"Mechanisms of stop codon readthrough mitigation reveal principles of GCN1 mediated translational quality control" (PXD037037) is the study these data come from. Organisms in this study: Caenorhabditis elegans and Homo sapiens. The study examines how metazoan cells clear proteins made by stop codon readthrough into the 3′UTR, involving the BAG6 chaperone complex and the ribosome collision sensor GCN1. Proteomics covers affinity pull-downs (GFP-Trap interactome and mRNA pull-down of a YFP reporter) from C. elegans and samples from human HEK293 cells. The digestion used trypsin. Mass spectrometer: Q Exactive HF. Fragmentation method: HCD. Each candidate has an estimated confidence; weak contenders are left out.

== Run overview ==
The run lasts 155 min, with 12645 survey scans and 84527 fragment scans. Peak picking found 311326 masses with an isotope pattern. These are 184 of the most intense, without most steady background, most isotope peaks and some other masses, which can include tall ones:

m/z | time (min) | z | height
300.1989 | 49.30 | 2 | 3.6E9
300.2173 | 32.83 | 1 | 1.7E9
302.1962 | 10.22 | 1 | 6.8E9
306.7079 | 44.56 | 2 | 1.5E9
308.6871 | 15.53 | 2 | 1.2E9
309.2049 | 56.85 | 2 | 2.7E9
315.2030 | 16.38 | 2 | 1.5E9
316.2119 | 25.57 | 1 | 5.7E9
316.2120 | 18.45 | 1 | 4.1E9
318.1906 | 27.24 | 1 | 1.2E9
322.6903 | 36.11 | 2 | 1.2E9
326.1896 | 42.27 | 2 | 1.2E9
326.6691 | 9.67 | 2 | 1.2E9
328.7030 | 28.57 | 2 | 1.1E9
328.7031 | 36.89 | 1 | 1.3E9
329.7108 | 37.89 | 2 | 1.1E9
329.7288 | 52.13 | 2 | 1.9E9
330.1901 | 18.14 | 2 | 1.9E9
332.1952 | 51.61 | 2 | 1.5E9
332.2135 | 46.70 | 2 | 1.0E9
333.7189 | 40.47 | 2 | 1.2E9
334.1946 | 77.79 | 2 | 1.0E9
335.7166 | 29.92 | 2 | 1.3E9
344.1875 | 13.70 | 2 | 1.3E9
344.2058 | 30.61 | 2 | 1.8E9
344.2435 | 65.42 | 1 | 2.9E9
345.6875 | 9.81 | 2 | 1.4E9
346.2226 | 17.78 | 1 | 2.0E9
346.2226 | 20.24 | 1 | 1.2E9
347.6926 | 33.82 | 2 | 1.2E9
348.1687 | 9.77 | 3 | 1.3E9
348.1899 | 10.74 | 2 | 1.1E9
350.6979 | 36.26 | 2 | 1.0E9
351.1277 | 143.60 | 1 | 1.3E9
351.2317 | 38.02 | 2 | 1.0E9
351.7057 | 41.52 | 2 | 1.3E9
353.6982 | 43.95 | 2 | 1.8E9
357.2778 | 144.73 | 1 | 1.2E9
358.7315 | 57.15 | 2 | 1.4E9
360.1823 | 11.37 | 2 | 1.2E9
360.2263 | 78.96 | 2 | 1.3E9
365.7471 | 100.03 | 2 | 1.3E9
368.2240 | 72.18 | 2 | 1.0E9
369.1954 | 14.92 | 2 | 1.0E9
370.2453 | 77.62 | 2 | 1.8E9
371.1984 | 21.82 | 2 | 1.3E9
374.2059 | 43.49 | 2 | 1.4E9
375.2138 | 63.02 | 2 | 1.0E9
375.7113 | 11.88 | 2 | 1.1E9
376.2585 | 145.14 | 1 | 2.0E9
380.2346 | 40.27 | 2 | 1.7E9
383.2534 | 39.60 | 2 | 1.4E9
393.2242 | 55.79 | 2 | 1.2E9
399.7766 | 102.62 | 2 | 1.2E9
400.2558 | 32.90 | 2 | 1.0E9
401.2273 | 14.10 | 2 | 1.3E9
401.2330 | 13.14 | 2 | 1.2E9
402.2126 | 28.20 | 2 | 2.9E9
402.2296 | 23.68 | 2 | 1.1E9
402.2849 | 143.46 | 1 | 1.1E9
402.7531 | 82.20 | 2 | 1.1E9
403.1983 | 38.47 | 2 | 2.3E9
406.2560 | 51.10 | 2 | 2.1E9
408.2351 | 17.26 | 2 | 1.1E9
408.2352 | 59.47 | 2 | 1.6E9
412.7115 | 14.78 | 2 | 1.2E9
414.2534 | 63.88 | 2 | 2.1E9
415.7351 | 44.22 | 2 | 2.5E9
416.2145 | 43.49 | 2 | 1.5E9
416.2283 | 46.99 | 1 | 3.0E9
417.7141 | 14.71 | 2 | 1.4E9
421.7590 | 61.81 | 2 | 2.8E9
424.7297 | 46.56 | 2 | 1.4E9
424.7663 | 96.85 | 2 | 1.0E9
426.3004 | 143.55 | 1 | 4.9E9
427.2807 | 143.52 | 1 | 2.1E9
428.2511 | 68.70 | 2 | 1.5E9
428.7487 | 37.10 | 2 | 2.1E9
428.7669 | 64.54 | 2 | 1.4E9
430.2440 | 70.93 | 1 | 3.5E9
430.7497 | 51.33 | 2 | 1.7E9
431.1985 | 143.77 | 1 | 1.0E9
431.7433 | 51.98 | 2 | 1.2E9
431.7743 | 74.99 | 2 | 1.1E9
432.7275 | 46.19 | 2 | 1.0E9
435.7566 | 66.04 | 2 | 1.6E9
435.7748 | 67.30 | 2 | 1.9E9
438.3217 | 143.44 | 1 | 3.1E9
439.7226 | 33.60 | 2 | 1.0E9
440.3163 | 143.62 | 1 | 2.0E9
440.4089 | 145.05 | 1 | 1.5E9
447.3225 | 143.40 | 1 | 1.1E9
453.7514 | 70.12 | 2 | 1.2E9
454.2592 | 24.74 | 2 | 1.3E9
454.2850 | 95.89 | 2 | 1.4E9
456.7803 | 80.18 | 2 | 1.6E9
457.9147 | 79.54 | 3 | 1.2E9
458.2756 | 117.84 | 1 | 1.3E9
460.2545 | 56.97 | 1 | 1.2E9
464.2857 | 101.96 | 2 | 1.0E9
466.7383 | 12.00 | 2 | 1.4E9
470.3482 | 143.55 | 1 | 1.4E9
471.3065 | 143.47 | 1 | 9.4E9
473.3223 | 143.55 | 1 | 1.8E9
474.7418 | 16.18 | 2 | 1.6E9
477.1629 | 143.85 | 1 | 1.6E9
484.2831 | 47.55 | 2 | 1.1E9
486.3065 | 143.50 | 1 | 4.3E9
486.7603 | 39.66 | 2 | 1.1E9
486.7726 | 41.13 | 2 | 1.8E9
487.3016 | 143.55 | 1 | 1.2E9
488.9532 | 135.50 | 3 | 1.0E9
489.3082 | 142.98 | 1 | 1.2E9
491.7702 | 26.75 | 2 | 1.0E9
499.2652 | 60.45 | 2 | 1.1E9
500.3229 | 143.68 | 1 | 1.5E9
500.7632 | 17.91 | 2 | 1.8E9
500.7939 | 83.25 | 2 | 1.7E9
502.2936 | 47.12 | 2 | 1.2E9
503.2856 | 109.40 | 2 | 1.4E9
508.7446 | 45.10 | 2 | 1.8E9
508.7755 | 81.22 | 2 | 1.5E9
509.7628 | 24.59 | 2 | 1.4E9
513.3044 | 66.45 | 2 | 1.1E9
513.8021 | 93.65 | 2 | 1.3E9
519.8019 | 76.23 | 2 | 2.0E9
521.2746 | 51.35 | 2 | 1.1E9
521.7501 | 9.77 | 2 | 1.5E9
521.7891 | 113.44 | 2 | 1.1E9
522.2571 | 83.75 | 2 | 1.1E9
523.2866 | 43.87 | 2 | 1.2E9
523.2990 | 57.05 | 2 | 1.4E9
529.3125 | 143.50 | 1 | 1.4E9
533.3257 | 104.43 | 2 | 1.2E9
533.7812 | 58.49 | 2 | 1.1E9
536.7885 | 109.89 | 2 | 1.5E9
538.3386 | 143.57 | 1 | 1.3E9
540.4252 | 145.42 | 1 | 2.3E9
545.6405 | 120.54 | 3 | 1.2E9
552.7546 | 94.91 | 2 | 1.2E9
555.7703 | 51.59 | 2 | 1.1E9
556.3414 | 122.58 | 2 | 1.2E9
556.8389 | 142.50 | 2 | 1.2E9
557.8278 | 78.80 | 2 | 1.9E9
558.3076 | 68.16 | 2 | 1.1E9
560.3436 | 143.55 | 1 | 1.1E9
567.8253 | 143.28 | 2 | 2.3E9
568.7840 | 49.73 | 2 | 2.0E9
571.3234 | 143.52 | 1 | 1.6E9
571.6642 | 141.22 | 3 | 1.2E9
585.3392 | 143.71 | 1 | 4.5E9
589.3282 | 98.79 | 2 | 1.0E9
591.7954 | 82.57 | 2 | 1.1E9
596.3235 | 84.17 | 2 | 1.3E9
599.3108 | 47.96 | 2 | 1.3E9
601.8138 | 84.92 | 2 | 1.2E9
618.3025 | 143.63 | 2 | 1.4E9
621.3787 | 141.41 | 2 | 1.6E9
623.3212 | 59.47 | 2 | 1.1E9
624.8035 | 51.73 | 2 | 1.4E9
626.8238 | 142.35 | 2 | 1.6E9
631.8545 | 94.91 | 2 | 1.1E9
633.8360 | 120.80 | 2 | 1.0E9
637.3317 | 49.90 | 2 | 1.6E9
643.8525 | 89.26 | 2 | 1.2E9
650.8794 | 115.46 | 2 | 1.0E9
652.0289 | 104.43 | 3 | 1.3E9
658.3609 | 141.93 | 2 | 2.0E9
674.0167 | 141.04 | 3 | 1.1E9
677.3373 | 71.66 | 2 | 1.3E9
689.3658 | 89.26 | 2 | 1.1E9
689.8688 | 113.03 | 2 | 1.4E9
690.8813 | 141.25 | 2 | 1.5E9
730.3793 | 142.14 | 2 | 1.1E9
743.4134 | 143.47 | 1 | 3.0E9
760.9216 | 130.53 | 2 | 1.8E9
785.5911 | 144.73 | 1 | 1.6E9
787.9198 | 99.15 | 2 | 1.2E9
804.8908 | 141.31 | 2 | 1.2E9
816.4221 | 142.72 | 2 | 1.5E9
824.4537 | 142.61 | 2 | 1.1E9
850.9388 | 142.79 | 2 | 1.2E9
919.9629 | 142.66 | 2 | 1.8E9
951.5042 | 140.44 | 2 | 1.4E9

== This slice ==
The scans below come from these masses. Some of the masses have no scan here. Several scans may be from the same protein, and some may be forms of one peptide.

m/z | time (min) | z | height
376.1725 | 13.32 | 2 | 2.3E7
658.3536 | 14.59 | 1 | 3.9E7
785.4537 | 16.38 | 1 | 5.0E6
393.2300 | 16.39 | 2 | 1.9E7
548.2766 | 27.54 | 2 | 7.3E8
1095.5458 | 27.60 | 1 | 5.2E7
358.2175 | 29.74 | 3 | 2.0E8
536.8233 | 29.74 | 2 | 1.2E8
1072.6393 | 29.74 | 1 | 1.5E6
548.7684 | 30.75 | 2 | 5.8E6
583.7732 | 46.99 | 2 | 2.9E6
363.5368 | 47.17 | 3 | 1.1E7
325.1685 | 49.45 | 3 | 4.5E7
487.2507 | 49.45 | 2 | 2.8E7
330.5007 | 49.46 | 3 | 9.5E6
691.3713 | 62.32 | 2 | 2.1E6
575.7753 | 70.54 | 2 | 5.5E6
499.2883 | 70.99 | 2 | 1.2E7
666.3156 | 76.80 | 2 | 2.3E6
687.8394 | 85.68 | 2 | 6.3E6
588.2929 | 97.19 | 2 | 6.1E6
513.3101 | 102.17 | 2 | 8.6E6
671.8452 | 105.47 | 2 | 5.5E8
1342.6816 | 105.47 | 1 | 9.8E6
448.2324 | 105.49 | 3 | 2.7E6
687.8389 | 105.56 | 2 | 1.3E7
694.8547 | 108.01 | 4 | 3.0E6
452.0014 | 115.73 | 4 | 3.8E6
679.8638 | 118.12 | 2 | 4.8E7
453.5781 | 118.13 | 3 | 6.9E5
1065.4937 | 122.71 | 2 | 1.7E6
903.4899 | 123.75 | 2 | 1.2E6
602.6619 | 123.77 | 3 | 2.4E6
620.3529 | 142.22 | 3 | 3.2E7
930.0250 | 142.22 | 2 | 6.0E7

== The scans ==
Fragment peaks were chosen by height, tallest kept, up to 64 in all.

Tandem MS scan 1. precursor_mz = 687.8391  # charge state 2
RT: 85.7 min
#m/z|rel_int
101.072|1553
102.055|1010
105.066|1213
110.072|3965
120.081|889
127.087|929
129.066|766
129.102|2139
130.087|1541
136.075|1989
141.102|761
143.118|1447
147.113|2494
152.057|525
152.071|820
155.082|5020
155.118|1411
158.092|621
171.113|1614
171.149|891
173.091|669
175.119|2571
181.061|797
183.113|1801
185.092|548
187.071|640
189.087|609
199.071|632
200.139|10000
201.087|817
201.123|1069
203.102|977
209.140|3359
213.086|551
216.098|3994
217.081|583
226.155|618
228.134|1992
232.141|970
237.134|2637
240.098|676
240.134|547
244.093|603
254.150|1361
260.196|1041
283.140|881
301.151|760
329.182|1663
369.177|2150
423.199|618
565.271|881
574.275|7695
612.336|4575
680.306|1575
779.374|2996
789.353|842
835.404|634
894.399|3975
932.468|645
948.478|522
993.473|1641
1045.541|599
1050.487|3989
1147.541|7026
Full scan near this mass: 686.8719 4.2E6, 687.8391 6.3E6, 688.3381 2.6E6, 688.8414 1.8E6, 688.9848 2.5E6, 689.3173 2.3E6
Possible sequences:
1. NIPGVDVM(+31.99)NVER (0.85)
Protein: Large ribosomal subunit protein uL4 (rpl-4, O02056)
Fragment annotation:
175.119 → y(1)
680.306 → y(5)
779.374 → y(6)
894.399 → y(7)
993.473 → y(8)
1050.487 → y(9)
1147.541 → y(10)
574.275 → y(10)²⁺
228.134 → b(2)
158.092 → y(1)-NH3
565.271 → y(10)-H2O²⁺
200.139 → a(2)
254.150 → internal-PGV
369.177 → internal-PGVD
102.055 → E immonium

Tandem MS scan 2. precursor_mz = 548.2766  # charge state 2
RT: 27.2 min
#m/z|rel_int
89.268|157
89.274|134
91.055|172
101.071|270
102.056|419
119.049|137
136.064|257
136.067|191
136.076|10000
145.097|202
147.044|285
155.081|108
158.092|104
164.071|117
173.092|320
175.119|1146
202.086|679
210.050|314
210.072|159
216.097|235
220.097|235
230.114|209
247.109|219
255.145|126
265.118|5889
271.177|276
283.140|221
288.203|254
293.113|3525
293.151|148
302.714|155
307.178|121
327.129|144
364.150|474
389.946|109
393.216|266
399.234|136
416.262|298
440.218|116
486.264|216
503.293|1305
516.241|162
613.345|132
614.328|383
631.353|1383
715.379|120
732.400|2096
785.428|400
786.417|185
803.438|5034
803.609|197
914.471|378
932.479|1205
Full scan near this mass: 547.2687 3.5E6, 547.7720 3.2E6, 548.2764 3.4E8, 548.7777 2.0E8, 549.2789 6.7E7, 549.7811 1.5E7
Possible sequences:
1. YEATQSQIR (0.99)
Protein: Large ribosomal subunit protein uL4 (rpl-4, O02056)
Fragment annotation:
175.119 → y(1)
288.203 → y(2)
416.262 → y(3)
503.293 → y(4)
631.353 → y(5)
732.400 → y(6)
803.438 → y(7)
932.479 → y(8)
293.113 → b(2)
364.150 → b(3)
158.092 → y(1)-NH3
271.177 → y(2)-NH3
399.234 → y(3)-NH3
486.264 → y(4)-NH3
613.345 → y(5)-H2O
614.328 → y(5)-NH3
307.178 → y(5)-H2O²⁺
715.379 → y(6)-NH3
785.428 → y(7)-H2O
786.417 → y(7)-NH3
393.216 → y(7)-H2O²⁺
914.471 → y(8)-H2O
265.118 → a(2)
145.097 → internal-AT-CO
155.081 → internal-AT-H2O
173.092 → internal-AT
216.097 → internal-QS
230.114 → internal-TQ
101.071 → Q immonium
102.056 → E immonium
136.076 → Y immonium

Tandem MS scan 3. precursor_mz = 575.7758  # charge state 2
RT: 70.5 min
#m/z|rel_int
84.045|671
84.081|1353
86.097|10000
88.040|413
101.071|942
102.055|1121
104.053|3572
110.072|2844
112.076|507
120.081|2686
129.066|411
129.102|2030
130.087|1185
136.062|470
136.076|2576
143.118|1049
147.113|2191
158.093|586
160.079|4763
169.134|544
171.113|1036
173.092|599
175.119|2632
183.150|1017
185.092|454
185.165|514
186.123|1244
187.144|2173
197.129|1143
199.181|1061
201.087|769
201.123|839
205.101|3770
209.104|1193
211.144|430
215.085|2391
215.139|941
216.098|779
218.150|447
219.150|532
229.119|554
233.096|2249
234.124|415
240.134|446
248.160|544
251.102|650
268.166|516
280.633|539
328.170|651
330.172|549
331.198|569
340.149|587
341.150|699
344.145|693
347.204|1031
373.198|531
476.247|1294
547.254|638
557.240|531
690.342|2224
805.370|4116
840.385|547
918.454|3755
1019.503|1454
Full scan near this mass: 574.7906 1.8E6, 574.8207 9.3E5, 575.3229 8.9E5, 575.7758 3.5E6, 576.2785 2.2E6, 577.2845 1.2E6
Possible sequences:
1. MTLDDVETAR (0.99)
Protein: DUF5683 domain-containing protein (CELE_R144.11, Q95QB7)
Fragment annotation:
175.119 → y(1)
347.204 → y(3)
476.247 → y(4)
690.342 → y(6)
805.370 → y(7)
918.454 → y(8)
1019.503 → y(9)
233.096 → b(2)
158.093 → y(1)-NH3
215.085 → b(2)-H2O
328.170 → b(3)-H2O
205.101 → a(2)
173.092 → internal-TA
187.144 → internal-TL-CO
197.129 → internal-TL-H2O
201.123 → internal-LD-CO
215.139 → internal-TL
229.119 → internal-LD
344.145 → internal-LDD
84.045 → E-H2O immonium
86.097 → L/I immonium
88.040 → D immonium
102.055 → E immonium
104.053 → M immonium

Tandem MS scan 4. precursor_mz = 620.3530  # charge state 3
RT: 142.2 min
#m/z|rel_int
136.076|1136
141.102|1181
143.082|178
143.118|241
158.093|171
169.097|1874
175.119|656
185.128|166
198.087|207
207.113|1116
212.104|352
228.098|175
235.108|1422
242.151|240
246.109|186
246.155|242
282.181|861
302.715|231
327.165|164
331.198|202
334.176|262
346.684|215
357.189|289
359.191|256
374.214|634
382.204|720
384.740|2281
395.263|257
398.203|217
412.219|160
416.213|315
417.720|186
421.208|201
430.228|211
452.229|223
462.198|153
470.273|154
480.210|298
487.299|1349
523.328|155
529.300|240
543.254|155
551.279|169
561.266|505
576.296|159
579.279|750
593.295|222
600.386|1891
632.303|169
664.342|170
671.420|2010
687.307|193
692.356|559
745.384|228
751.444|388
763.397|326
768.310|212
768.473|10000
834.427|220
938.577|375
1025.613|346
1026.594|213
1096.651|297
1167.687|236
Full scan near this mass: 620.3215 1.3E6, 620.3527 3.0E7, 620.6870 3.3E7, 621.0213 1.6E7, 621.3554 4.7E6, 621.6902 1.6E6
Possible sequences:
1. YAVSSAIAASGIPALLQAR (0.99)
Protein: Large ribosomal subunit protein uL4 (rpl-4, O02056)
Fragment annotation:
175.119 → y(1)
246.155 → y(2)
374.214 → y(3)
487.299 → y(4)
600.386 → y(5)
671.420 → y(6)
768.473 → y(7)
384.740 → y(7)²⁺
938.577 → y(9)
1025.613 → y(10)
1096.651 → y(11)
1167.687 → y(12)
235.108 → b(2)
334.176 → b(3)
421.208 → b(4)
579.279 → b(6)
692.356 → b(7)
763.397 → b(8)
834.427 → b(9)
158.093 → y(1)-NH3
357.189 → y(3)-NH3
470.273 → y(4)-NH3
751.444 → y(7)-NH3
561.266 → b(6)-H2O
745.384 → b(8)-H2O
207.113 → a(2)
551.279 → a(6)
141.102 → internal-PA-CO
143.082 → internal-AA
169.097 → internal-PA
185.128 → internal-AI
228.098 → internal-SSA-H2O
242.151 → internal-LQ
246.109 → internal-SSA
282.181 → internal-IPA
359.191 → internal-SSAI
395.263 → internal-IPAL
523.328 → internal-PALLQ
136.076 → Y immonium

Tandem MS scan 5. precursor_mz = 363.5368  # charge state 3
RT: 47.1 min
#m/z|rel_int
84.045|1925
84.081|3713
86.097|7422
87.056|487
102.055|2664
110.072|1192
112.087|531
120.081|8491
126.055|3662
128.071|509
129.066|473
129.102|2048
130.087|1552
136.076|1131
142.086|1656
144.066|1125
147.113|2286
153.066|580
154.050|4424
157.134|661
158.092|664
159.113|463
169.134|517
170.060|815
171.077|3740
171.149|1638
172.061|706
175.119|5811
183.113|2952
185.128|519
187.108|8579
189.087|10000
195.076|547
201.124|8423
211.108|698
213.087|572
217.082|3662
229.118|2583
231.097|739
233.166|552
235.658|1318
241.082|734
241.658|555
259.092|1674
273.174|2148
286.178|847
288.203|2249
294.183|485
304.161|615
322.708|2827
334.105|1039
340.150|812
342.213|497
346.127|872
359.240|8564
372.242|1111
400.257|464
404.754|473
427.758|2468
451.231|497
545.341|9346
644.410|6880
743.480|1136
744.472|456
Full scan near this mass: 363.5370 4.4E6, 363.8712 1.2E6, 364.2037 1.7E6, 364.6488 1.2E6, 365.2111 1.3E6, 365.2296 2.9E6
Possible sequences:
1. SEEVVK(+58.01)AIR (0.75)
Protein: Large ribosomal subunit protein uL4 (rpl-4, O02056), if the peptide is right
Fragment annotation:
175.119 → y(1)
288.203 → y(2)
359.240 → y(3)
545.341 → y(4)
273.174 → y(4)²⁺
644.410 → y(5)
322.708 → y(5)²⁺
743.480 → y(6)
372.242 → y(6)²⁺
217.082 → b(2)
346.127 → b(3)
158.092 → y(1)-NH3
342.213 → y(3)-NH3
427.758 → y(7)-H2O²⁺
189.087 → a(2)
157.134 → internal-AI-CO
185.128 → internal-AI
201.124 → internal-EV-CO
211.108 → internal-EV-H2O
229.118 → internal-EV
231.097 → internal-EE-CO
241.082 → internal-EE-H2O
259.092 → internal-EE
286.178 → internal-VK(+58.01)
84.045 → E-H2O immonium
86.097 → L/I immonium
102.055 → E immonium
112.087 → R-NH3 immonium

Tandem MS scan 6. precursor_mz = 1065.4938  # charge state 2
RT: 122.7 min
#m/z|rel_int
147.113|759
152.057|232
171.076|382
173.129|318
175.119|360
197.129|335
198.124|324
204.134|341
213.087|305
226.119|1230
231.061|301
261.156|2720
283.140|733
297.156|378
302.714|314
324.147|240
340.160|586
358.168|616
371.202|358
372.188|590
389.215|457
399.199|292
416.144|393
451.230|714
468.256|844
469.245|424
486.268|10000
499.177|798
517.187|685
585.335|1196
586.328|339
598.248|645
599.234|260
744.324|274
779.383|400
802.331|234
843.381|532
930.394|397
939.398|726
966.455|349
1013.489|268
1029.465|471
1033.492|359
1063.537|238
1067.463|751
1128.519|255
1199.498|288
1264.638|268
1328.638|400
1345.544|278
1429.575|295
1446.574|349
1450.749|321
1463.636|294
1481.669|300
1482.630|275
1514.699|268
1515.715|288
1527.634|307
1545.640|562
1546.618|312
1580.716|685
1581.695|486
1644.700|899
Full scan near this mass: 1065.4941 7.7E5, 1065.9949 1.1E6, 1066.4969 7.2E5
Possible sequences:
1. DDANTVWHQM(+15.99)MTVVPQGGK (0.60)
2. DDANTVWHQMM(+15.99)TVVPQGGK (0.40)
Protein: Nematode cuticle collagen N-terminal domain-containing protein (col-129, Q21556)
Fragment annotation, taking the likeliest candidate:
147.113 → y(1)
204.134 → y(2)
261.156 → y(3)
389.215 → y(4)
486.268 → y(5)
585.335 → y(6)
1063.537 → y(10)
1328.638 → y(12)
1514.699 → y(13)
231.061 → b(2)
416.144 → b(4)
517.187 → b(5)
802.331 → b(7)
939.398 → b(8)
1067.463 → b(9)
1345.544 → b(11)
1446.574 → b(12)
1545.640 → b(13)
1644.700 → b(14)
371.202 → y(4)-H2O
372.188 → y(4)-NH3
469.245 → y(5)-NH3
1264.638 → y(12)-CH4SO
499.177 → b(5)-H2O
598.248 → b(6)-H2O
599.234 → b(6)-NH3
1429.575 → b(12)-NH3
1527.634 → b(13)-H2O
1580.716 → b(14)-CH4SO
1033.492 → prec-CH4SO²⁺
197.129 → internal-VP
198.124 → internal-PQ-CO
226.119 → internal-PQ
283.140 → internal-PQG
324.147 → internal-WH
340.160 → internal-PQGG

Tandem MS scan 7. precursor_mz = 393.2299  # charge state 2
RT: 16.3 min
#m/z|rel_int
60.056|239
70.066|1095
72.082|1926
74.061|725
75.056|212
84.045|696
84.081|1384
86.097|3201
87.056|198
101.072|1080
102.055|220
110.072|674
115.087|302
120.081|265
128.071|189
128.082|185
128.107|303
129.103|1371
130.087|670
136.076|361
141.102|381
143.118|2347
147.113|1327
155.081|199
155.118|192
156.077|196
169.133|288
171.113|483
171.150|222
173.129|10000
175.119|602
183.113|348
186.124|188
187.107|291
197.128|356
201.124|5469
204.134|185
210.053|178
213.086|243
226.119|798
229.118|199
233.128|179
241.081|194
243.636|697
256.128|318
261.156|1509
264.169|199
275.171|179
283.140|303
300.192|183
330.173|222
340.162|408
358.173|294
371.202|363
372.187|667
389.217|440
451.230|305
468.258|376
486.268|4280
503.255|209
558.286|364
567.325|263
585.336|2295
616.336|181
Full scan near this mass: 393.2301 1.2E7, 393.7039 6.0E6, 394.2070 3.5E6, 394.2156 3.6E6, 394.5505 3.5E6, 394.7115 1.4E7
Possible sequences:
1. TVVPQGGK (0.99)
Protein: Nematode cuticle collagen N-terminal domain-containing protein (col-129, Q21556)
Fragment annotation:
147.113 → y(1)
204.134 → y(2)
261.156 → y(3)
389.217 → y(4)
486.268 → y(5)
243.636 → y(5)²⁺
585.336 → y(6)
201.124 → b(2)
300.192 → b(3)
129.103 → y(1)-H2O
130.087 → y(1)-NH3
186.124 → y(2)-H2O
187.107 → y(2)-NH3
371.202 → y(4)-H2O
372.187 → y(4)-NH3
183.113 → b(2)-H2O
74.061 → a(1)
173.129 → a(2)
169.133 → internal-VP-CO
197.128 → internal-VP
226.119 → internal-PQ
283.140 → internal-PQG
340.162 → internal-PQGG
70.066 → P immonium
72.082 → V immonium
84.045 → Q-NH3 immonium
84.081 → K-NH3 immonium
101.072 → Q immonium

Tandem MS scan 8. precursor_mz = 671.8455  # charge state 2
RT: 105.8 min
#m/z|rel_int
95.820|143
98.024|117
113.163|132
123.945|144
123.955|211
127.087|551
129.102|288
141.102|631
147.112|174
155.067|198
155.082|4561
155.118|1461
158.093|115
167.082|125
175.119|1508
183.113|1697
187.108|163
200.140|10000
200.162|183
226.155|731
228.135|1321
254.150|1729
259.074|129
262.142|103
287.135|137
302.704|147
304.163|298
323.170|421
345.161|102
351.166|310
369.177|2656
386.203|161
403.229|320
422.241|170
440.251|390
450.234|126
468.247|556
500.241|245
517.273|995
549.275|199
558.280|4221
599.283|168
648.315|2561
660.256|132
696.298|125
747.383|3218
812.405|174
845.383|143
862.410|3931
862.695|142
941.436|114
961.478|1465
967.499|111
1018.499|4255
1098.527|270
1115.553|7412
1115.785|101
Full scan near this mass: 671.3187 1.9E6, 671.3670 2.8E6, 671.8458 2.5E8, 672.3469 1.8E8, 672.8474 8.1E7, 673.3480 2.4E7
Against scan 1, this peptide measures about 31.99 Da lighter. Recurring here: scan 1's b(2) and y(1). Shifted by that mass: that scan's y(5) to 648.315, y(6) to 747.383, y(7) to 862.410, y(8) to 961.478, y(9) to 1018.499.
Possible sequences:
1. NIPGVDVMNVER (0.99)
Protein: Large ribosomal subunit protein uL4 (rpl-4, O02056)
Fragment annotation:
175.119 → y(1)
304.163 → y(2)
403.229 → y(3)
517.273 → y(4)
648.315 → y(5)
747.383 → y(6)
862.410 → y(7)
961.478 → y(8)
1018.499 → y(9)
1115.553 → y(10)
558.280 → y(10)²⁺
228.135 → b(2)
158.093 → y(1)-NH3
287.135 → y(2)-NH3
386.203 → y(3)-NH3
845.383 → y(7)-NH3
1098.527 → y(10)-NH3
549.275 → y(10)-H2O²⁺
200.140 → a(2)
127.087 → internal-PG-CO
155.082 → internal-PG
254.150 → internal-PGV
345.161 → internal-VMN
369.177 → internal-PGVD
468.247 → internal-PGVDV
599.283 → internal-PGVDVM

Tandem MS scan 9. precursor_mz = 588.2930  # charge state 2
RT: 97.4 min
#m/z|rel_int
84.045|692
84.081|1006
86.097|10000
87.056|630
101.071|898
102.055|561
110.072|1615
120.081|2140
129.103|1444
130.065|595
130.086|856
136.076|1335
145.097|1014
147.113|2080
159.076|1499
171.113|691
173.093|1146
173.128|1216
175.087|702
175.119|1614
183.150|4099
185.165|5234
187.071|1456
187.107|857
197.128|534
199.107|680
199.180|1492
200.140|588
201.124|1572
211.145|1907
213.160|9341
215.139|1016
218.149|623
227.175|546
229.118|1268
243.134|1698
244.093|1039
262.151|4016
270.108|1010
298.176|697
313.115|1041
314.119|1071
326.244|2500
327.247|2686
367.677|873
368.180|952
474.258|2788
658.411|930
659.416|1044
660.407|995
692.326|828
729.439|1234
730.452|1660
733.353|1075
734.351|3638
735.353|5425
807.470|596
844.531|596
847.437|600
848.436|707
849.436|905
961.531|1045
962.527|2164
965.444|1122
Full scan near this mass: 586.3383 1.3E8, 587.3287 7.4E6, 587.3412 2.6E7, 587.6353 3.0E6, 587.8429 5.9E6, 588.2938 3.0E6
Possible sequences:
1. PLSWSMPTEK (0.60)
Protein: Mesencephalic astrocyte-derived neurotrophic factor homolog (manf-1, Q9N3B0), if the peptide is right
Fragment annotation:
147.113 → y(1)
474.258 → y(4)
692.326 → y(6)
965.444 → y(8)
211.145 → b(2)
298.176 → b(3)
129.103 → y(1)-H2O
130.086 → y(1)-NH3
183.150 → a(2)
84.045 → E-H2O immonium
84.081 → K-NH3 immonium
86.097 → L/I immonium
102.055 → E immonium

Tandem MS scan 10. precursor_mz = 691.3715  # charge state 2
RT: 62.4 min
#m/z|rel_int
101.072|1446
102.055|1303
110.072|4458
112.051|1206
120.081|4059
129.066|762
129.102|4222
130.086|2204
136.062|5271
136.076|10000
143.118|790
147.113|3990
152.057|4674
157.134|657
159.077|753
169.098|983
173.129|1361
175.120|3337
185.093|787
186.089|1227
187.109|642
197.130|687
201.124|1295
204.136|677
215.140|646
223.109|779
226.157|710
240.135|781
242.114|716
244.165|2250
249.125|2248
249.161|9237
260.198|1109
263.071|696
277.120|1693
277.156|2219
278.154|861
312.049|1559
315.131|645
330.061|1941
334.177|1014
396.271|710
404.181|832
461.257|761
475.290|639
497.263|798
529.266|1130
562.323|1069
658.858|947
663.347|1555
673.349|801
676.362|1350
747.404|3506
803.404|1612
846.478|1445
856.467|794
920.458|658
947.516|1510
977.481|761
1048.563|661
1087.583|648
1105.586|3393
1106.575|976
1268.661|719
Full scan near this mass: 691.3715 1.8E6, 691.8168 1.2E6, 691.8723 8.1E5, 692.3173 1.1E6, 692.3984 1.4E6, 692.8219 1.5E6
Possible sequences:
1. IYGTTVANSSQLK (0.99)
Protein: Large ribosomal subunit protein uL4 (rpl-4, O02056)
Fragment annotation:
147.113 → y(1)
260.198 → y(2)
475.290 → y(4)
562.323 → y(5)
676.362 → y(6)
747.404 → y(7)
846.478 → y(8)
947.516 → y(9)
1048.563 → y(10)
1105.586 → y(11)
1268.661 → y(12)
277.156 → b(2)
334.177 → b(3)
129.102 → y(1)-H2O
130.086 → y(1)-NH3
1087.583 → y(11)-H2O
803.404 → b(8)-NH3
249.161 → a(2)
159.077 → internal-GT
173.129 → internal-TV-CO
186.089 → internal-AN
201.124 → internal-TV
101.072 → Q immonium
136.076 → Y immonium

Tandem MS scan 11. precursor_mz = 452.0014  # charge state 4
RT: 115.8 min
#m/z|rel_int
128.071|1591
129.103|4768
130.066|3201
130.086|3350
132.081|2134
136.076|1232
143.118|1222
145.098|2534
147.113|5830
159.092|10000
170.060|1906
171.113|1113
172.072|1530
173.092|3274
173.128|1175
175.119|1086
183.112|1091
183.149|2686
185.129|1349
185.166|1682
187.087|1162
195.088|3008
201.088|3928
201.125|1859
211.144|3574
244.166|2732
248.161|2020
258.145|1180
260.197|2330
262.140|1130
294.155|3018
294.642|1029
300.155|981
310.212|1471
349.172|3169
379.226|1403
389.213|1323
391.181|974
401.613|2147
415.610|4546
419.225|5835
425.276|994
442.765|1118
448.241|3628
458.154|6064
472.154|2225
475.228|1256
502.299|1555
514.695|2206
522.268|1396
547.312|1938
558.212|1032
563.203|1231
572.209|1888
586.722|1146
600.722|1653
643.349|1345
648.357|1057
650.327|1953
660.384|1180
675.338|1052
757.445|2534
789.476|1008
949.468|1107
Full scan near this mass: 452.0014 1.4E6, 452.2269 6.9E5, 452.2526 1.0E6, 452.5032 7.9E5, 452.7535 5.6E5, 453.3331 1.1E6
Possible sequences:
1. GHVIDQVAEVPLVVSDK (0.99)
Protein: Large ribosomal subunit protein uL4 (rpl-4, O02056)
Fragment annotation:
147.113 → y(1)
262.140 → y(2)
349.172 → y(3)
448.241 → y(4)
547.312 → y(5)
757.445 → y(7)
379.226 → y(7)²⁺
195.088 → b(2)
294.155 → b(3)
522.268 → b(5)
650.327 → b(6)
949.468 → b(9)
129.103 → y(1)-H2O
130.086 → y(1)-NH3
300.155 → internal-VAE
310.212 → internal-VPL

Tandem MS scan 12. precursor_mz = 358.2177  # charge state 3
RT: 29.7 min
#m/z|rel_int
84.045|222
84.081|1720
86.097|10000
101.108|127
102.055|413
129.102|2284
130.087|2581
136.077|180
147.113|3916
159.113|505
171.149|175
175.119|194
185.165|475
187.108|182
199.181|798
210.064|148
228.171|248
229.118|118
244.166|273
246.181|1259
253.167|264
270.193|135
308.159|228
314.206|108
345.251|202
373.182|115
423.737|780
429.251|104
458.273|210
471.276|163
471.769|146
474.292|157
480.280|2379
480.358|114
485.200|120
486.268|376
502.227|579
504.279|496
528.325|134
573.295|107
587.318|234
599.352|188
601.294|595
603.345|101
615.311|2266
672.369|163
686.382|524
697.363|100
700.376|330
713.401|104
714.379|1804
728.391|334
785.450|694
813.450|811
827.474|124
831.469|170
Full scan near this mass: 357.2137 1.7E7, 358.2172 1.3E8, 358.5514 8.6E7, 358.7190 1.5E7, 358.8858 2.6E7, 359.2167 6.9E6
Possible sequences:
1. IIRSEEVVK (0.99)
Protein: Large ribosomal subunit protein uL4 (rpl-4, O02056)
Fragment annotation:
147.113 → y(1)
246.181 → y(2)
345.251 → y(3)
474.292 → y(4)
423.737 → y(7)²⁺
480.280 → y(8)²⁺
599.352 → b(5)
728.391 → b(6)
129.102 → y(1)-H2O
130.087 → y(1)-NH3
228.171 → y(2)-H2O
471.276 → y(8)-H2O²⁺
471.769 → y(8)-NH3²⁺
199.181 → a(2)
229.118 → internal-EV
270.193 → internal-IR
373.182 → internal-RSE
486.268 → internal-IRSE
502.227 → internal-RSEE
84.045 → E-H2O immonium
84.081 → K-NH3 immonium
86.097 → L/I immonium
101.108 → K immonium
102.055 → E immonium

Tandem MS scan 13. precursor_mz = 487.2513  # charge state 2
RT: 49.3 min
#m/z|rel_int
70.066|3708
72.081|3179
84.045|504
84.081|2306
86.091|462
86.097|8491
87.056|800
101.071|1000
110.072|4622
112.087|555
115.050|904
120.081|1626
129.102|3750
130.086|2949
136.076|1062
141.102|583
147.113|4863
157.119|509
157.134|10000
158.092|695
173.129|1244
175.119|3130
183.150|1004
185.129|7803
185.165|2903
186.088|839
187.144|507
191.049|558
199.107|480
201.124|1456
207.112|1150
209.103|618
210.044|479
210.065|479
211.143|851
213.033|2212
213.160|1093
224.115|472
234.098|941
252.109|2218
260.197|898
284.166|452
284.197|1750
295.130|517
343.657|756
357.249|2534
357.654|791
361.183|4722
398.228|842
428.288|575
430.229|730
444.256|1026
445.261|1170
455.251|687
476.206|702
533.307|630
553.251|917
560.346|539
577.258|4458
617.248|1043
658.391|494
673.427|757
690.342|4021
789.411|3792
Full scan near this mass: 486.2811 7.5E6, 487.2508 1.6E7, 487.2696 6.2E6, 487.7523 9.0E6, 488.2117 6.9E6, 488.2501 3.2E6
Possible sequences:
1. GGHM(+15.99)FAPLK (0.99)
Protein: Large ribosomal subunit protein uL4 (rpl-4, O02056)
Fragment annotation:
147.113 → y(1)
260.197 → y(2)
357.249 → y(3)
428.288 → y(4)
430.229 → y(7)²⁺
115.050 → b(2)
252.109 → b(3)
617.248 → b(6)
357.654 → b(7)²⁺
129.102 → y(1)-H2O
130.086 → y(1)-NH3
658.391 → y(6)-CH4SO
398.228 → y(7)-CH4SO²⁺
234.098 → b(3)-H2O
553.251 → b(6)-CH4SO
87.056 → a(2)
224.115 → a(3)
455.251 → prec-CH4SO²⁺
70.066 → P immonium
84.081 → K-NH3 immonium
86.097 → L/I immonium
110.072 → H immonium
120.081 → F immonium

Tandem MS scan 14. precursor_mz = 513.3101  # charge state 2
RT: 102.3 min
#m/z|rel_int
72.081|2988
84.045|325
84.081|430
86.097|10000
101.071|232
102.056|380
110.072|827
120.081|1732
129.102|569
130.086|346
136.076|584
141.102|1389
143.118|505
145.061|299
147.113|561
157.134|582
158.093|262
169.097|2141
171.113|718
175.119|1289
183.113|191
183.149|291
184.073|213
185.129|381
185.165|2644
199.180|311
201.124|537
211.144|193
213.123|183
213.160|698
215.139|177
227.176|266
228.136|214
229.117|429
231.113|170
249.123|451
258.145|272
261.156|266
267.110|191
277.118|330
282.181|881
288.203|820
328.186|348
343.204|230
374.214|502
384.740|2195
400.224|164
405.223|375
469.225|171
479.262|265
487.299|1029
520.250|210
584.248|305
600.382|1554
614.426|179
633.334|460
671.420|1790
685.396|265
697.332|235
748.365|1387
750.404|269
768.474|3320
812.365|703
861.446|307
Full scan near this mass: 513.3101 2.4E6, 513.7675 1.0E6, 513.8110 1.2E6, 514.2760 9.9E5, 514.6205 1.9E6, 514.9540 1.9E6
Compared with scan 4, the neutral mass is about 833.43 Da lighter. Recurring here: scan 4's y(1), y(3), y(4), y(5), y(6), y(7) and y(7)²⁺.
Possible sequences:
1. SGIPALLQAR (0.99)
Protein: Large ribosomal subunit protein uL4 (rpl-4, O02056)
Fragment annotation:
175.119 → y(1)
374.214 → y(3)
487.299 → y(4)
600.382 → y(5)
671.420 → y(6)
768.474 → y(7)
384.740 → y(7)²⁺
145.061 → b(2)
258.145 → b(3)
158.093 → y(1)-NH3
141.102 → internal-PA-CO
143.118 → internal-GI-CO
157.134 → internal-AL-CO
169.097 → internal-PA
171.113 → internal-GI
183.149 → internal-IP-CO
185.129 → internal-AL
199.180 → internal-LL-CO
211.144 → internal-IP
227.176 → internal-LL
282.181 → internal-IPA
84.045 → Q-NH3 immonium
86.097 → L/I immonium
101.071 → Q immonium

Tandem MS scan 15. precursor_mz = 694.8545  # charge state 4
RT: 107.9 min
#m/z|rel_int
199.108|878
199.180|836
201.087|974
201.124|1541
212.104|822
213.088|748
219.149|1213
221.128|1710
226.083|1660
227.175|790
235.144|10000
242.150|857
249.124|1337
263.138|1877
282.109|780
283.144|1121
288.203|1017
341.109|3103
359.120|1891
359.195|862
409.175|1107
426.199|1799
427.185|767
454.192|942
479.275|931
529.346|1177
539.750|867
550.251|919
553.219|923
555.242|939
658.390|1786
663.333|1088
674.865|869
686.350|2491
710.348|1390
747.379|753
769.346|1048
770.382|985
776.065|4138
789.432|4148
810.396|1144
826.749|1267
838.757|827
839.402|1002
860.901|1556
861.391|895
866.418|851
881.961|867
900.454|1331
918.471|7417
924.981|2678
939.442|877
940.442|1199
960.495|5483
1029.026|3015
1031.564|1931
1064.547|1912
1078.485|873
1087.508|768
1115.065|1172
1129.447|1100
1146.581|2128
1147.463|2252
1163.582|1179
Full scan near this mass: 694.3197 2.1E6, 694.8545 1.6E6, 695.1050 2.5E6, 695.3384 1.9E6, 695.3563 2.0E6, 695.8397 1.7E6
Possible sequences:
1. YVSTPTAHASGLNELYDRTPIEVSR (0.90)
Protein: Epoxide hydrolase (CELE_W01A11.1, Q23068)
Fragment annotation:
479.275 → y(8)²⁺
674.865 → y(11)²⁺
924.981 → y(16)²⁺
960.495 → y(17)²⁺
1029.026 → y(18)²⁺
686.350 → y(18)³⁺
1064.547 → y(19)²⁺
1115.065 → y(20)²⁺
1163.582 → y(21)²⁺
776.065 → y(21)³⁺
838.757 → y(23)³⁺
263.138 → b(2)
839.402 → b(8)-H2O
235.144 → a(2)

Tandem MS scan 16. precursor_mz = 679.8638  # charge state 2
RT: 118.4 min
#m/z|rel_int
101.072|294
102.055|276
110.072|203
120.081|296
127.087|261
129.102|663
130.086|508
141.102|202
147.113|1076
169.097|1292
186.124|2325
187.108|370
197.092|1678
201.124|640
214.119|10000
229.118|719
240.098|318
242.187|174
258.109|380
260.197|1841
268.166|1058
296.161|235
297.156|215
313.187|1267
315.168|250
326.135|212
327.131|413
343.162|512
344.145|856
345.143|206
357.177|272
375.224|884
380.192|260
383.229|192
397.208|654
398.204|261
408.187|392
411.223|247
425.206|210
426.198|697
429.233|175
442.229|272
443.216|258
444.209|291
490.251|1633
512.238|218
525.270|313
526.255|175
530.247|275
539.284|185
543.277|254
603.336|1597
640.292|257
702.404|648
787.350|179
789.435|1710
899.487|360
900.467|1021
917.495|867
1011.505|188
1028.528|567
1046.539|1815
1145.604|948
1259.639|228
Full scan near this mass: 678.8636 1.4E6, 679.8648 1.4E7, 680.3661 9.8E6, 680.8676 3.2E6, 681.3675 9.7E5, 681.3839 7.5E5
Possible sequences:
1. VNVEQSVIDDLK (0.99)
Protein: Epoxide hydrolase (CELE_W01A11.1, Q23068)
Fragment annotation:
147.113 → y(1)
260.197 → y(2)
375.224 → y(3)
490.251 → y(4)
603.336 → y(5)
702.404 → y(6)
789.435 → y(7)
917.495 → y(8)
1046.539 → y(9)
1145.604 → y(10)
1259.639 → y(11)
214.119 → b(2)
313.187 → b(3)
442.229 → b(4)
129.102 → y(1)-H2O
130.086 → y(1)-NH3
242.187 → y(2)-H2O
899.487 → y(8)-H2O
900.467 → y(8)-NH3
1028.528 → y(9)-H2O
197.092 → b(2)-NH3
296.161 → b(3)-NH3
425.206 → b(4)-NH3
640.292 → b(6)-NH3
186.124 → a(2)
169.097 → internal-SV-H2O
187.108 → internal-SV
201.124 → internal-VE-CO
229.118 → internal-VE
240.098 → internal-EQ-H2O
258.109 → internal-EQ
297.156 → internal-QSV-H2O
315.168 → internal-QSV
327.131 → internal-EQS-H2O
343.162 → internal-NVE
344.145 → internal-IDD
345.143 → internal-EQS
357.177 → internal-VEQ
443.216 → internal-VIDD
444.209 → internal-VEQS
101.072 → Q immonium
102.055 → E immonium

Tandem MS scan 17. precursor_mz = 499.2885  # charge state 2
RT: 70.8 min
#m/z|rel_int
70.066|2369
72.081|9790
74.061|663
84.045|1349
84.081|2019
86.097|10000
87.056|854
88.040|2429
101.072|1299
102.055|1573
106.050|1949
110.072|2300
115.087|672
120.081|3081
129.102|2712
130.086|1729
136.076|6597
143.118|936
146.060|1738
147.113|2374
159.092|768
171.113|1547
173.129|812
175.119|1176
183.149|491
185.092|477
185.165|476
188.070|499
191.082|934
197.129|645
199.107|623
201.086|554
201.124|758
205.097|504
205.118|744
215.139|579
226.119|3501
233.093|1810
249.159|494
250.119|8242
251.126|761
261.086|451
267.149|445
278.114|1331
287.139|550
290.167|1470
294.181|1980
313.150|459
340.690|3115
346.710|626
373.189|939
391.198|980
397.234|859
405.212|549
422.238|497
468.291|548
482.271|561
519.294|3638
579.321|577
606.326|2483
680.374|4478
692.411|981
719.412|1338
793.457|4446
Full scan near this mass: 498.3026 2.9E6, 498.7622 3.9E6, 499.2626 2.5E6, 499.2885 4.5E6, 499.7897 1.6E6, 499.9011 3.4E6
Possible sequences:
1. TPIRPDLVS (0.95)
Protein: Large ribosomal subunit protein uL4 (rpl-4, O02056)
Fragment annotation:
106.050 → y(1)
205.118 → y(2)
199.107 → b(2)
468.291 → b(4)
680.374 → b(6)
340.690 → b(6)²⁺
793.457 → b(7)
397.234 → b(7)²⁺
88.040 → y(1)-H2O
294.181 → b(3)-H2O
74.061 → a(1)
171.113 → a(2)
482.271 → internal-IRPD
579.321 → internal-PIRPD
692.411 → internal-PIRPDL
70.066 → P immonium
72.081 → V immonium
86.097 → L/I immonium

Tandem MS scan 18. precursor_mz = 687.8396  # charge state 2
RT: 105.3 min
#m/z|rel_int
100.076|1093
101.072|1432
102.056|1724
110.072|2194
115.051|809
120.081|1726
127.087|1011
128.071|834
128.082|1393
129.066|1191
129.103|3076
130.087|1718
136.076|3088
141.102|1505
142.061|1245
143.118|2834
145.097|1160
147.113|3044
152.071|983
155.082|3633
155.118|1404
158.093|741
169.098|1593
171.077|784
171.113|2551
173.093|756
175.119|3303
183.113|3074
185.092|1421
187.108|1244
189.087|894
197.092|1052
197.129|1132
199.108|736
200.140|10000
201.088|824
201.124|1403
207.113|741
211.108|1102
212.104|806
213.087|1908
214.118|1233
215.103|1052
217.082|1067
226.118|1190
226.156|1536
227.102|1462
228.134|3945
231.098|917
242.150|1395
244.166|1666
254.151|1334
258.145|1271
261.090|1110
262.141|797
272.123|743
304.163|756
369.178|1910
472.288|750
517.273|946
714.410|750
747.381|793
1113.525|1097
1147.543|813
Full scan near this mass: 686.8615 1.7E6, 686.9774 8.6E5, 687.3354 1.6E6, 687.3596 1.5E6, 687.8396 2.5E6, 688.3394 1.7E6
Possible sequences: unidentified

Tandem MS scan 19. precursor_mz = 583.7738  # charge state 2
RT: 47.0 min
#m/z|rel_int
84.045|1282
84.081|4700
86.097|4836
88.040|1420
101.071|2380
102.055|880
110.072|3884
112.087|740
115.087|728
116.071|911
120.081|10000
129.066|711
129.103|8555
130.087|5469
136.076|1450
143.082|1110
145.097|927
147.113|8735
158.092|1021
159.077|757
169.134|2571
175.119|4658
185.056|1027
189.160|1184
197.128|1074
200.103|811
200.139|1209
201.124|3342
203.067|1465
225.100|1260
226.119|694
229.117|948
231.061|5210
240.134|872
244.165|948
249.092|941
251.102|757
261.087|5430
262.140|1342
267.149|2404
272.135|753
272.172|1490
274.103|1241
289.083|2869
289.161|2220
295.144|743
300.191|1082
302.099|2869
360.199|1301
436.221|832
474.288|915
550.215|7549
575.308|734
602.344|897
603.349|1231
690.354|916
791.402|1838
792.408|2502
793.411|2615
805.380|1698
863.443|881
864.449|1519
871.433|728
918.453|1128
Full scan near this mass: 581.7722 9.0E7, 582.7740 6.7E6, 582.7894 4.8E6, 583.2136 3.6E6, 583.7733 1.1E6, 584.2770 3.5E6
Relative to scan 3, this peptide measures about 16.00 Da heavier. The peaks in common include that scan's y(1), y(6), y(7) and y(8). Shifted by that mass: that scan's b(2) to 249.092.
Possible sequences:
1. M(+15.99)TLDDVETAR (0.90)
Protein: DUF5683 domain-containing protein (CELE_R144.11, Q95QB7)
Fragment annotation:
175.119 → y(1)
575.308 → y(5)
690.354 → y(6)
805.380 → y(7)
918.453 → y(8)
249.092 → b(2)
158.092 → y(1)-NH3
84.045 → E-H2O immonium
86.097 → L/I immonium
88.040 → D immonium
102.055 → E immonium
112.087 → R-NH3 immonium

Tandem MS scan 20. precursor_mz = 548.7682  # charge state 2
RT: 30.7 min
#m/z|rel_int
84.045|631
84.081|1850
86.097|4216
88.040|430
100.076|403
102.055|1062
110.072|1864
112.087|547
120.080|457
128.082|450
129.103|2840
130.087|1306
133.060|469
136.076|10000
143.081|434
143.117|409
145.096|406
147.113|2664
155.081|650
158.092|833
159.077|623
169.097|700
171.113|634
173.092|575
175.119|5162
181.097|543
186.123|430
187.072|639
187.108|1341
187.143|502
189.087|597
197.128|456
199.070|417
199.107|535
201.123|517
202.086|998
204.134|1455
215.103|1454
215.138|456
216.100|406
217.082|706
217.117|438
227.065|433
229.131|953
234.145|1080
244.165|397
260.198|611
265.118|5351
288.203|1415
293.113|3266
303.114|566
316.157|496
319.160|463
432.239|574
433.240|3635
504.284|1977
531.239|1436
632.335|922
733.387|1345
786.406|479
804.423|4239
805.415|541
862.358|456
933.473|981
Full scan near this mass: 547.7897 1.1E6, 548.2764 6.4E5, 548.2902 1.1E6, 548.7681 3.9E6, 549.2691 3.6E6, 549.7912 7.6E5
Against scan 2, the neutral mass is about 0.98 Da heavier. The peaks in common include that scan's b(2), y(1) and y(2). Shifted by that mass: scan 2's y(4) to 504.284, y(5) to 632.335, y(6) to 733.387, y(7) to 804.423, y(8) to 933.473.
Possible sequences:
1. YEATQSQ(+0.98)IR (0.95)
Protein: Large ribosomal subunit protein uL4 (rpl-4, O02056)
Fragment annotation:
175.119 → y(1)
288.203 → y(2)
504.284 → y(4)
632.335 → y(5)
733.387 → y(6)
804.423 → y(7)
933.473 → y(8)
293.113 → b(2)
158.092 → y(1)-NH3
786.406 → y(7)-H2O
265.118 → a(2)
145.096 → internal-AT-CO
155.081 → internal-AT-H2O
173.092 → internal-AT
189.087 → internal-SQ(+0.98)-CO
199.070 → internal-SQ(+0.98)-H2O
216.100 → internal-QS
217.082 → internal-SQ(+0.98)
84.045 → E-H2O immonium
86.097 → L/I immonium
102.055 → E immonium
112.087 → R-NH3 immonium
136.076 → Y immonium

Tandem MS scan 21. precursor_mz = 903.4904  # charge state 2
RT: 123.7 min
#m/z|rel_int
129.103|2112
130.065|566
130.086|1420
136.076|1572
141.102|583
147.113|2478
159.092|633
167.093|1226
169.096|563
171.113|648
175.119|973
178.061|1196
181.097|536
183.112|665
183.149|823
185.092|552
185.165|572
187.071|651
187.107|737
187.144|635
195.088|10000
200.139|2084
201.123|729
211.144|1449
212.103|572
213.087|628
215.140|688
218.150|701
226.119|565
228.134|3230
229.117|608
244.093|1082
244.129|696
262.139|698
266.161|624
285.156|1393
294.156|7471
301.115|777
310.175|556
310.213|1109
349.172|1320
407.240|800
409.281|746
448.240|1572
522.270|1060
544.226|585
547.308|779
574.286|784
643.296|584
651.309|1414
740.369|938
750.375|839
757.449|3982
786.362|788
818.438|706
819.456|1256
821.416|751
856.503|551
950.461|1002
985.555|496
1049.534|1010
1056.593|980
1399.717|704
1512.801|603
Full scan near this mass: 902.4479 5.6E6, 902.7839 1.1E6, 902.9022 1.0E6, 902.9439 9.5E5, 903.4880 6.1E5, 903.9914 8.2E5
Against scan 11, this peptide measures about 0.99 Da heavier. Shared peaks include scan 11's b(3), b(5), y(1), y(2), y(3), y(4), y(5) and y(7). Shifted by that mass: scan 11's b(6) to 651.309, b(9) to 950.461.
Possible sequences:
1. GHVIDQ(+0.98)VAEVPLVVSDK (0.99)
Protein: Large ribosomal subunit protein uL4 (rpl-4, O02056)
Fragment annotation:
147.113 → y(1)
262.139 → y(2)
349.172 → y(3)
448.240 → y(4)
547.308 → y(5)
757.449 → y(7)
856.503 → y(8)
985.555 → y(9)
1056.593 → y(10)
1399.717 → y(13)
1512.801 → y(14)
195.088 → b(2)
294.156 → b(3)
407.240 → b(4)
522.270 → b(5)
651.309 → b(6)
750.375 → b(7)
821.416 → b(8)
950.461 → b(9)
1049.534 → b(10)
129.103 → y(1)-H2O
130.086 → y(1)-NH3
244.129 → y(2)-H2O
167.093 → a(2)
266.161 → a(3)
169.096 → internal-VS-H2O
171.113 → internal-VA
183.149 → internal-PL-CO
187.107 → internal-VS
201.123 → internal-ID-CO
211.144 → internal-PL
229.117 → internal-ID
310.213 → internal-VPL
409.281 → internal-VPLV

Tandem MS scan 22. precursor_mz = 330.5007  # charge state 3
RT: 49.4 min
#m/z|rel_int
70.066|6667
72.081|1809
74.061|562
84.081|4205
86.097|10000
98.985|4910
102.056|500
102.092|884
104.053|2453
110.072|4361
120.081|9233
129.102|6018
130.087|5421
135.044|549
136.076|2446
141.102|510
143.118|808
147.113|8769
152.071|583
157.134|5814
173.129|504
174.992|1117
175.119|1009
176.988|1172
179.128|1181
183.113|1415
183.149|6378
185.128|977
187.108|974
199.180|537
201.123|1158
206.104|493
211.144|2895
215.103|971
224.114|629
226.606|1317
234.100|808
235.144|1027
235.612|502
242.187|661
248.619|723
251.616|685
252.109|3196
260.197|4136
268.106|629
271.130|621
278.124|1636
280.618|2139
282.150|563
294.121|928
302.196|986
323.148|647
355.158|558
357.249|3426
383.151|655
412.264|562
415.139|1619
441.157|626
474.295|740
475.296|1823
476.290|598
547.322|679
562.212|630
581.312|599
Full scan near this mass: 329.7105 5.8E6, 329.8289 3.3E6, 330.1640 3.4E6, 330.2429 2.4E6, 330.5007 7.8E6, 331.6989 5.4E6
Possible sequences:
1. GGH(+15.99)M(+15.99)FAPLK (0.45)
Protein: Large ribosomal subunit protein uL4 (rpl-4, O02056), if the peptide is right
Fragment annotation:
147.113 → y(1)
74.061 → y(1)²⁺
260.197 → y(2)
357.249 → y(3)
179.128 → y(3)²⁺
268.106 → b(3)
415.139 → b(4)
562.212 → b(5)
129.102 → y(1)-H2O
130.087 → y(1)-NH3
242.187 → y(2)-H2O
183.149 → internal-PL-CO
211.144 → internal-PL
70.066 → P immonium
84.081 → K-NH3 immonium
86.097 → L/I immonium
104.053 → M immonium
110.072 → H immonium
120.081 → F immonium

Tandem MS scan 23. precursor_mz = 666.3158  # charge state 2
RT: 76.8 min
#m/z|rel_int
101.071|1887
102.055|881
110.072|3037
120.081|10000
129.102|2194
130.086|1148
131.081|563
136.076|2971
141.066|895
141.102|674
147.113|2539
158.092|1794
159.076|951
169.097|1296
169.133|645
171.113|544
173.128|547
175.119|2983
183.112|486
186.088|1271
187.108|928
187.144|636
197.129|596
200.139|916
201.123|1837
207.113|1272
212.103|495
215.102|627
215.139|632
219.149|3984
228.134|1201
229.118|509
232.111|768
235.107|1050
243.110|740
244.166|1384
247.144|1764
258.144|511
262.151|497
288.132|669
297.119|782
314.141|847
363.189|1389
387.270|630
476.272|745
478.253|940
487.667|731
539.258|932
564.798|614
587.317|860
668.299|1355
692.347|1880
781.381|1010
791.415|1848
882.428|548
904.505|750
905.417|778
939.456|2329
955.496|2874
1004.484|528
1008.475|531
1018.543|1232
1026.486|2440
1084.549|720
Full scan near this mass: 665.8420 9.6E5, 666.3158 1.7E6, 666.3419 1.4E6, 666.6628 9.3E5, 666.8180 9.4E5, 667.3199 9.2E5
Possible sequences:
1. ASFSGTLENYSR (0.99)
Protein: BAR domain-containing protein (CELE_T28H11.7, Q23061)
Fragment annotation:
175.119 → y(1)
262.151 → y(2)
539.258 → y(4)
668.299 → y(5)
781.381 → y(6)
882.428 → y(7)
939.456 → y(8)
1026.486 → y(9)
159.076 → b(2)
158.092 → y(1)-NH3
1008.475 → y(9)-H2O
141.066 → b(2)-H2O
288.132 → b(3)-H2O
131.081 → a(2)
102.055 → E immonium
120.081 → F immonium
136.076 → Y immonium

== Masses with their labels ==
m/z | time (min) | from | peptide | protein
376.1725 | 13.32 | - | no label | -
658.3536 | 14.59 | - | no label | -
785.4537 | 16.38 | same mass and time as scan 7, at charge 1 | TVVPQGGK | col-129
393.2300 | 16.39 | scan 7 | TVVPQGGK | col-129
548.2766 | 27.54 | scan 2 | YEATQSQIR | rpl-4
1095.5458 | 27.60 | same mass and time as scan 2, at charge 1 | YEATQSQIR | rpl-4
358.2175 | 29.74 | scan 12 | IIRSEEVVK | rpl-4
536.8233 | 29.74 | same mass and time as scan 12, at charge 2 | IIRSEEVVK | rpl-4
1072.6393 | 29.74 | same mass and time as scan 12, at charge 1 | IIRSEEVVK | rpl-4
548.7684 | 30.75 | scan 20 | YEATQSQ(+0.98)IR | rpl-4
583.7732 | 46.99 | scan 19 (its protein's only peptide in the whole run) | M(+15.99)TLDDVETAR | DUF5683 domain-containing protein (Q95QB7) (rests on one peptide)
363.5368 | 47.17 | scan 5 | SEEVVK(+58.01)AIR (uncertain) | rpl-4, if the peptide is right
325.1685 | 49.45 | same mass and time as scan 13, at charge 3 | GGHM(+15.99)FAPLK | rpl-4
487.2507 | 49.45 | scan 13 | GGHM(+15.99)FAPLK | rpl-4
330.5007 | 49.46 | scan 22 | GGH(+15.99)M(+15.99)FAPLK (only a guess) | rpl-4, if the peptide is right
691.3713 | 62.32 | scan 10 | IYGTTVANSSQLK | rpl-4
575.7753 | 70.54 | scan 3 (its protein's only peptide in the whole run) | MTLDDVETAR | DUF5683 domain-containing protein (Q95QB7) (rests on one peptide)
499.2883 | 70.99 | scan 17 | TPIRPDLVS | rpl-4
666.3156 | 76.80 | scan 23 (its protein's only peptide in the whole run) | ASFSGTLENYSR | BAR domain-containing protein (Q23061) (rests on one peptide)
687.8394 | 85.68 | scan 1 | NIPGVDVM(+31.99)NVER | rpl-4
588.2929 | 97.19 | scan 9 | PLSWSMPTEK (uncertain) | manf-1, if the peptide is right
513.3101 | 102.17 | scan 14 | SGIPALLQAR | rpl-4
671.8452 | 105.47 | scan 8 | NIPGVDVMNVER | rpl-4
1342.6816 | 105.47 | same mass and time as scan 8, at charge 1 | NIPGVDVMNVER | rpl-4
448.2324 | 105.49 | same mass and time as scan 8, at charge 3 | NIPGVDVMNVER | rpl-4
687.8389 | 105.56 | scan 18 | no label | -
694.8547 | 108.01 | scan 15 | YVSTPTAHASGLNELYDRTPIEVSR | Epoxide hydrolase (Q23068)
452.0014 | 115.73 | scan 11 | GHVIDQVAEVPLVVSDK | rpl-4
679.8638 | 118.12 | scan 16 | VNVEQSVIDDLK | Epoxide hydrolase (Q23068)
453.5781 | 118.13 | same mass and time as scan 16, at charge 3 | VNVEQSVIDDLK | Epoxide hydrolase (Q23068)
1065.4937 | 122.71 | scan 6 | DDANTVWHQM(+15.99)MTVVPQGGK (site uncertain) | col-129
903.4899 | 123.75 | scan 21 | GHVIDQ(+0.98)VAEVPLVVSDK | rpl-4
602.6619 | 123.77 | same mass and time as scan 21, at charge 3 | GHVIDQ(+0.98)VAEVPLVVSDK | rpl-4
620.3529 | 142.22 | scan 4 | YAVSSAIAASGIPALLQAR | rpl-4
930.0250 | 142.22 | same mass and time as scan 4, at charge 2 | YAVSSAIAASGIPALLQAR | rpl-4

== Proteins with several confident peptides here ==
- Scans 1, 2, 4, 8, 10, 11, 12, 13, 14, 17, 20 and 21: 9 peptides of Large ribosomal subunit protein uL4 (rpl-4, O02056). These scans cover residues 14-22, 29-37, 97-105, 121-156, 222-233, 262-274 and 292-300 of its 345 residues. Scans 5 and 22 may belong here too.
- Scans 6 and 7: 2 peptides of Nematode cuticle collagen N-terminal domain-containing protein (col-129, Q21556). These scans cover residues 49-67 of its 337 residues.
- Scans 15 and 16: 2 peptides of Epoxide hydrolase (CELE_W01A11.1, Q23068). These scans cover residues 54-65 and 391-415 of its 452 residues.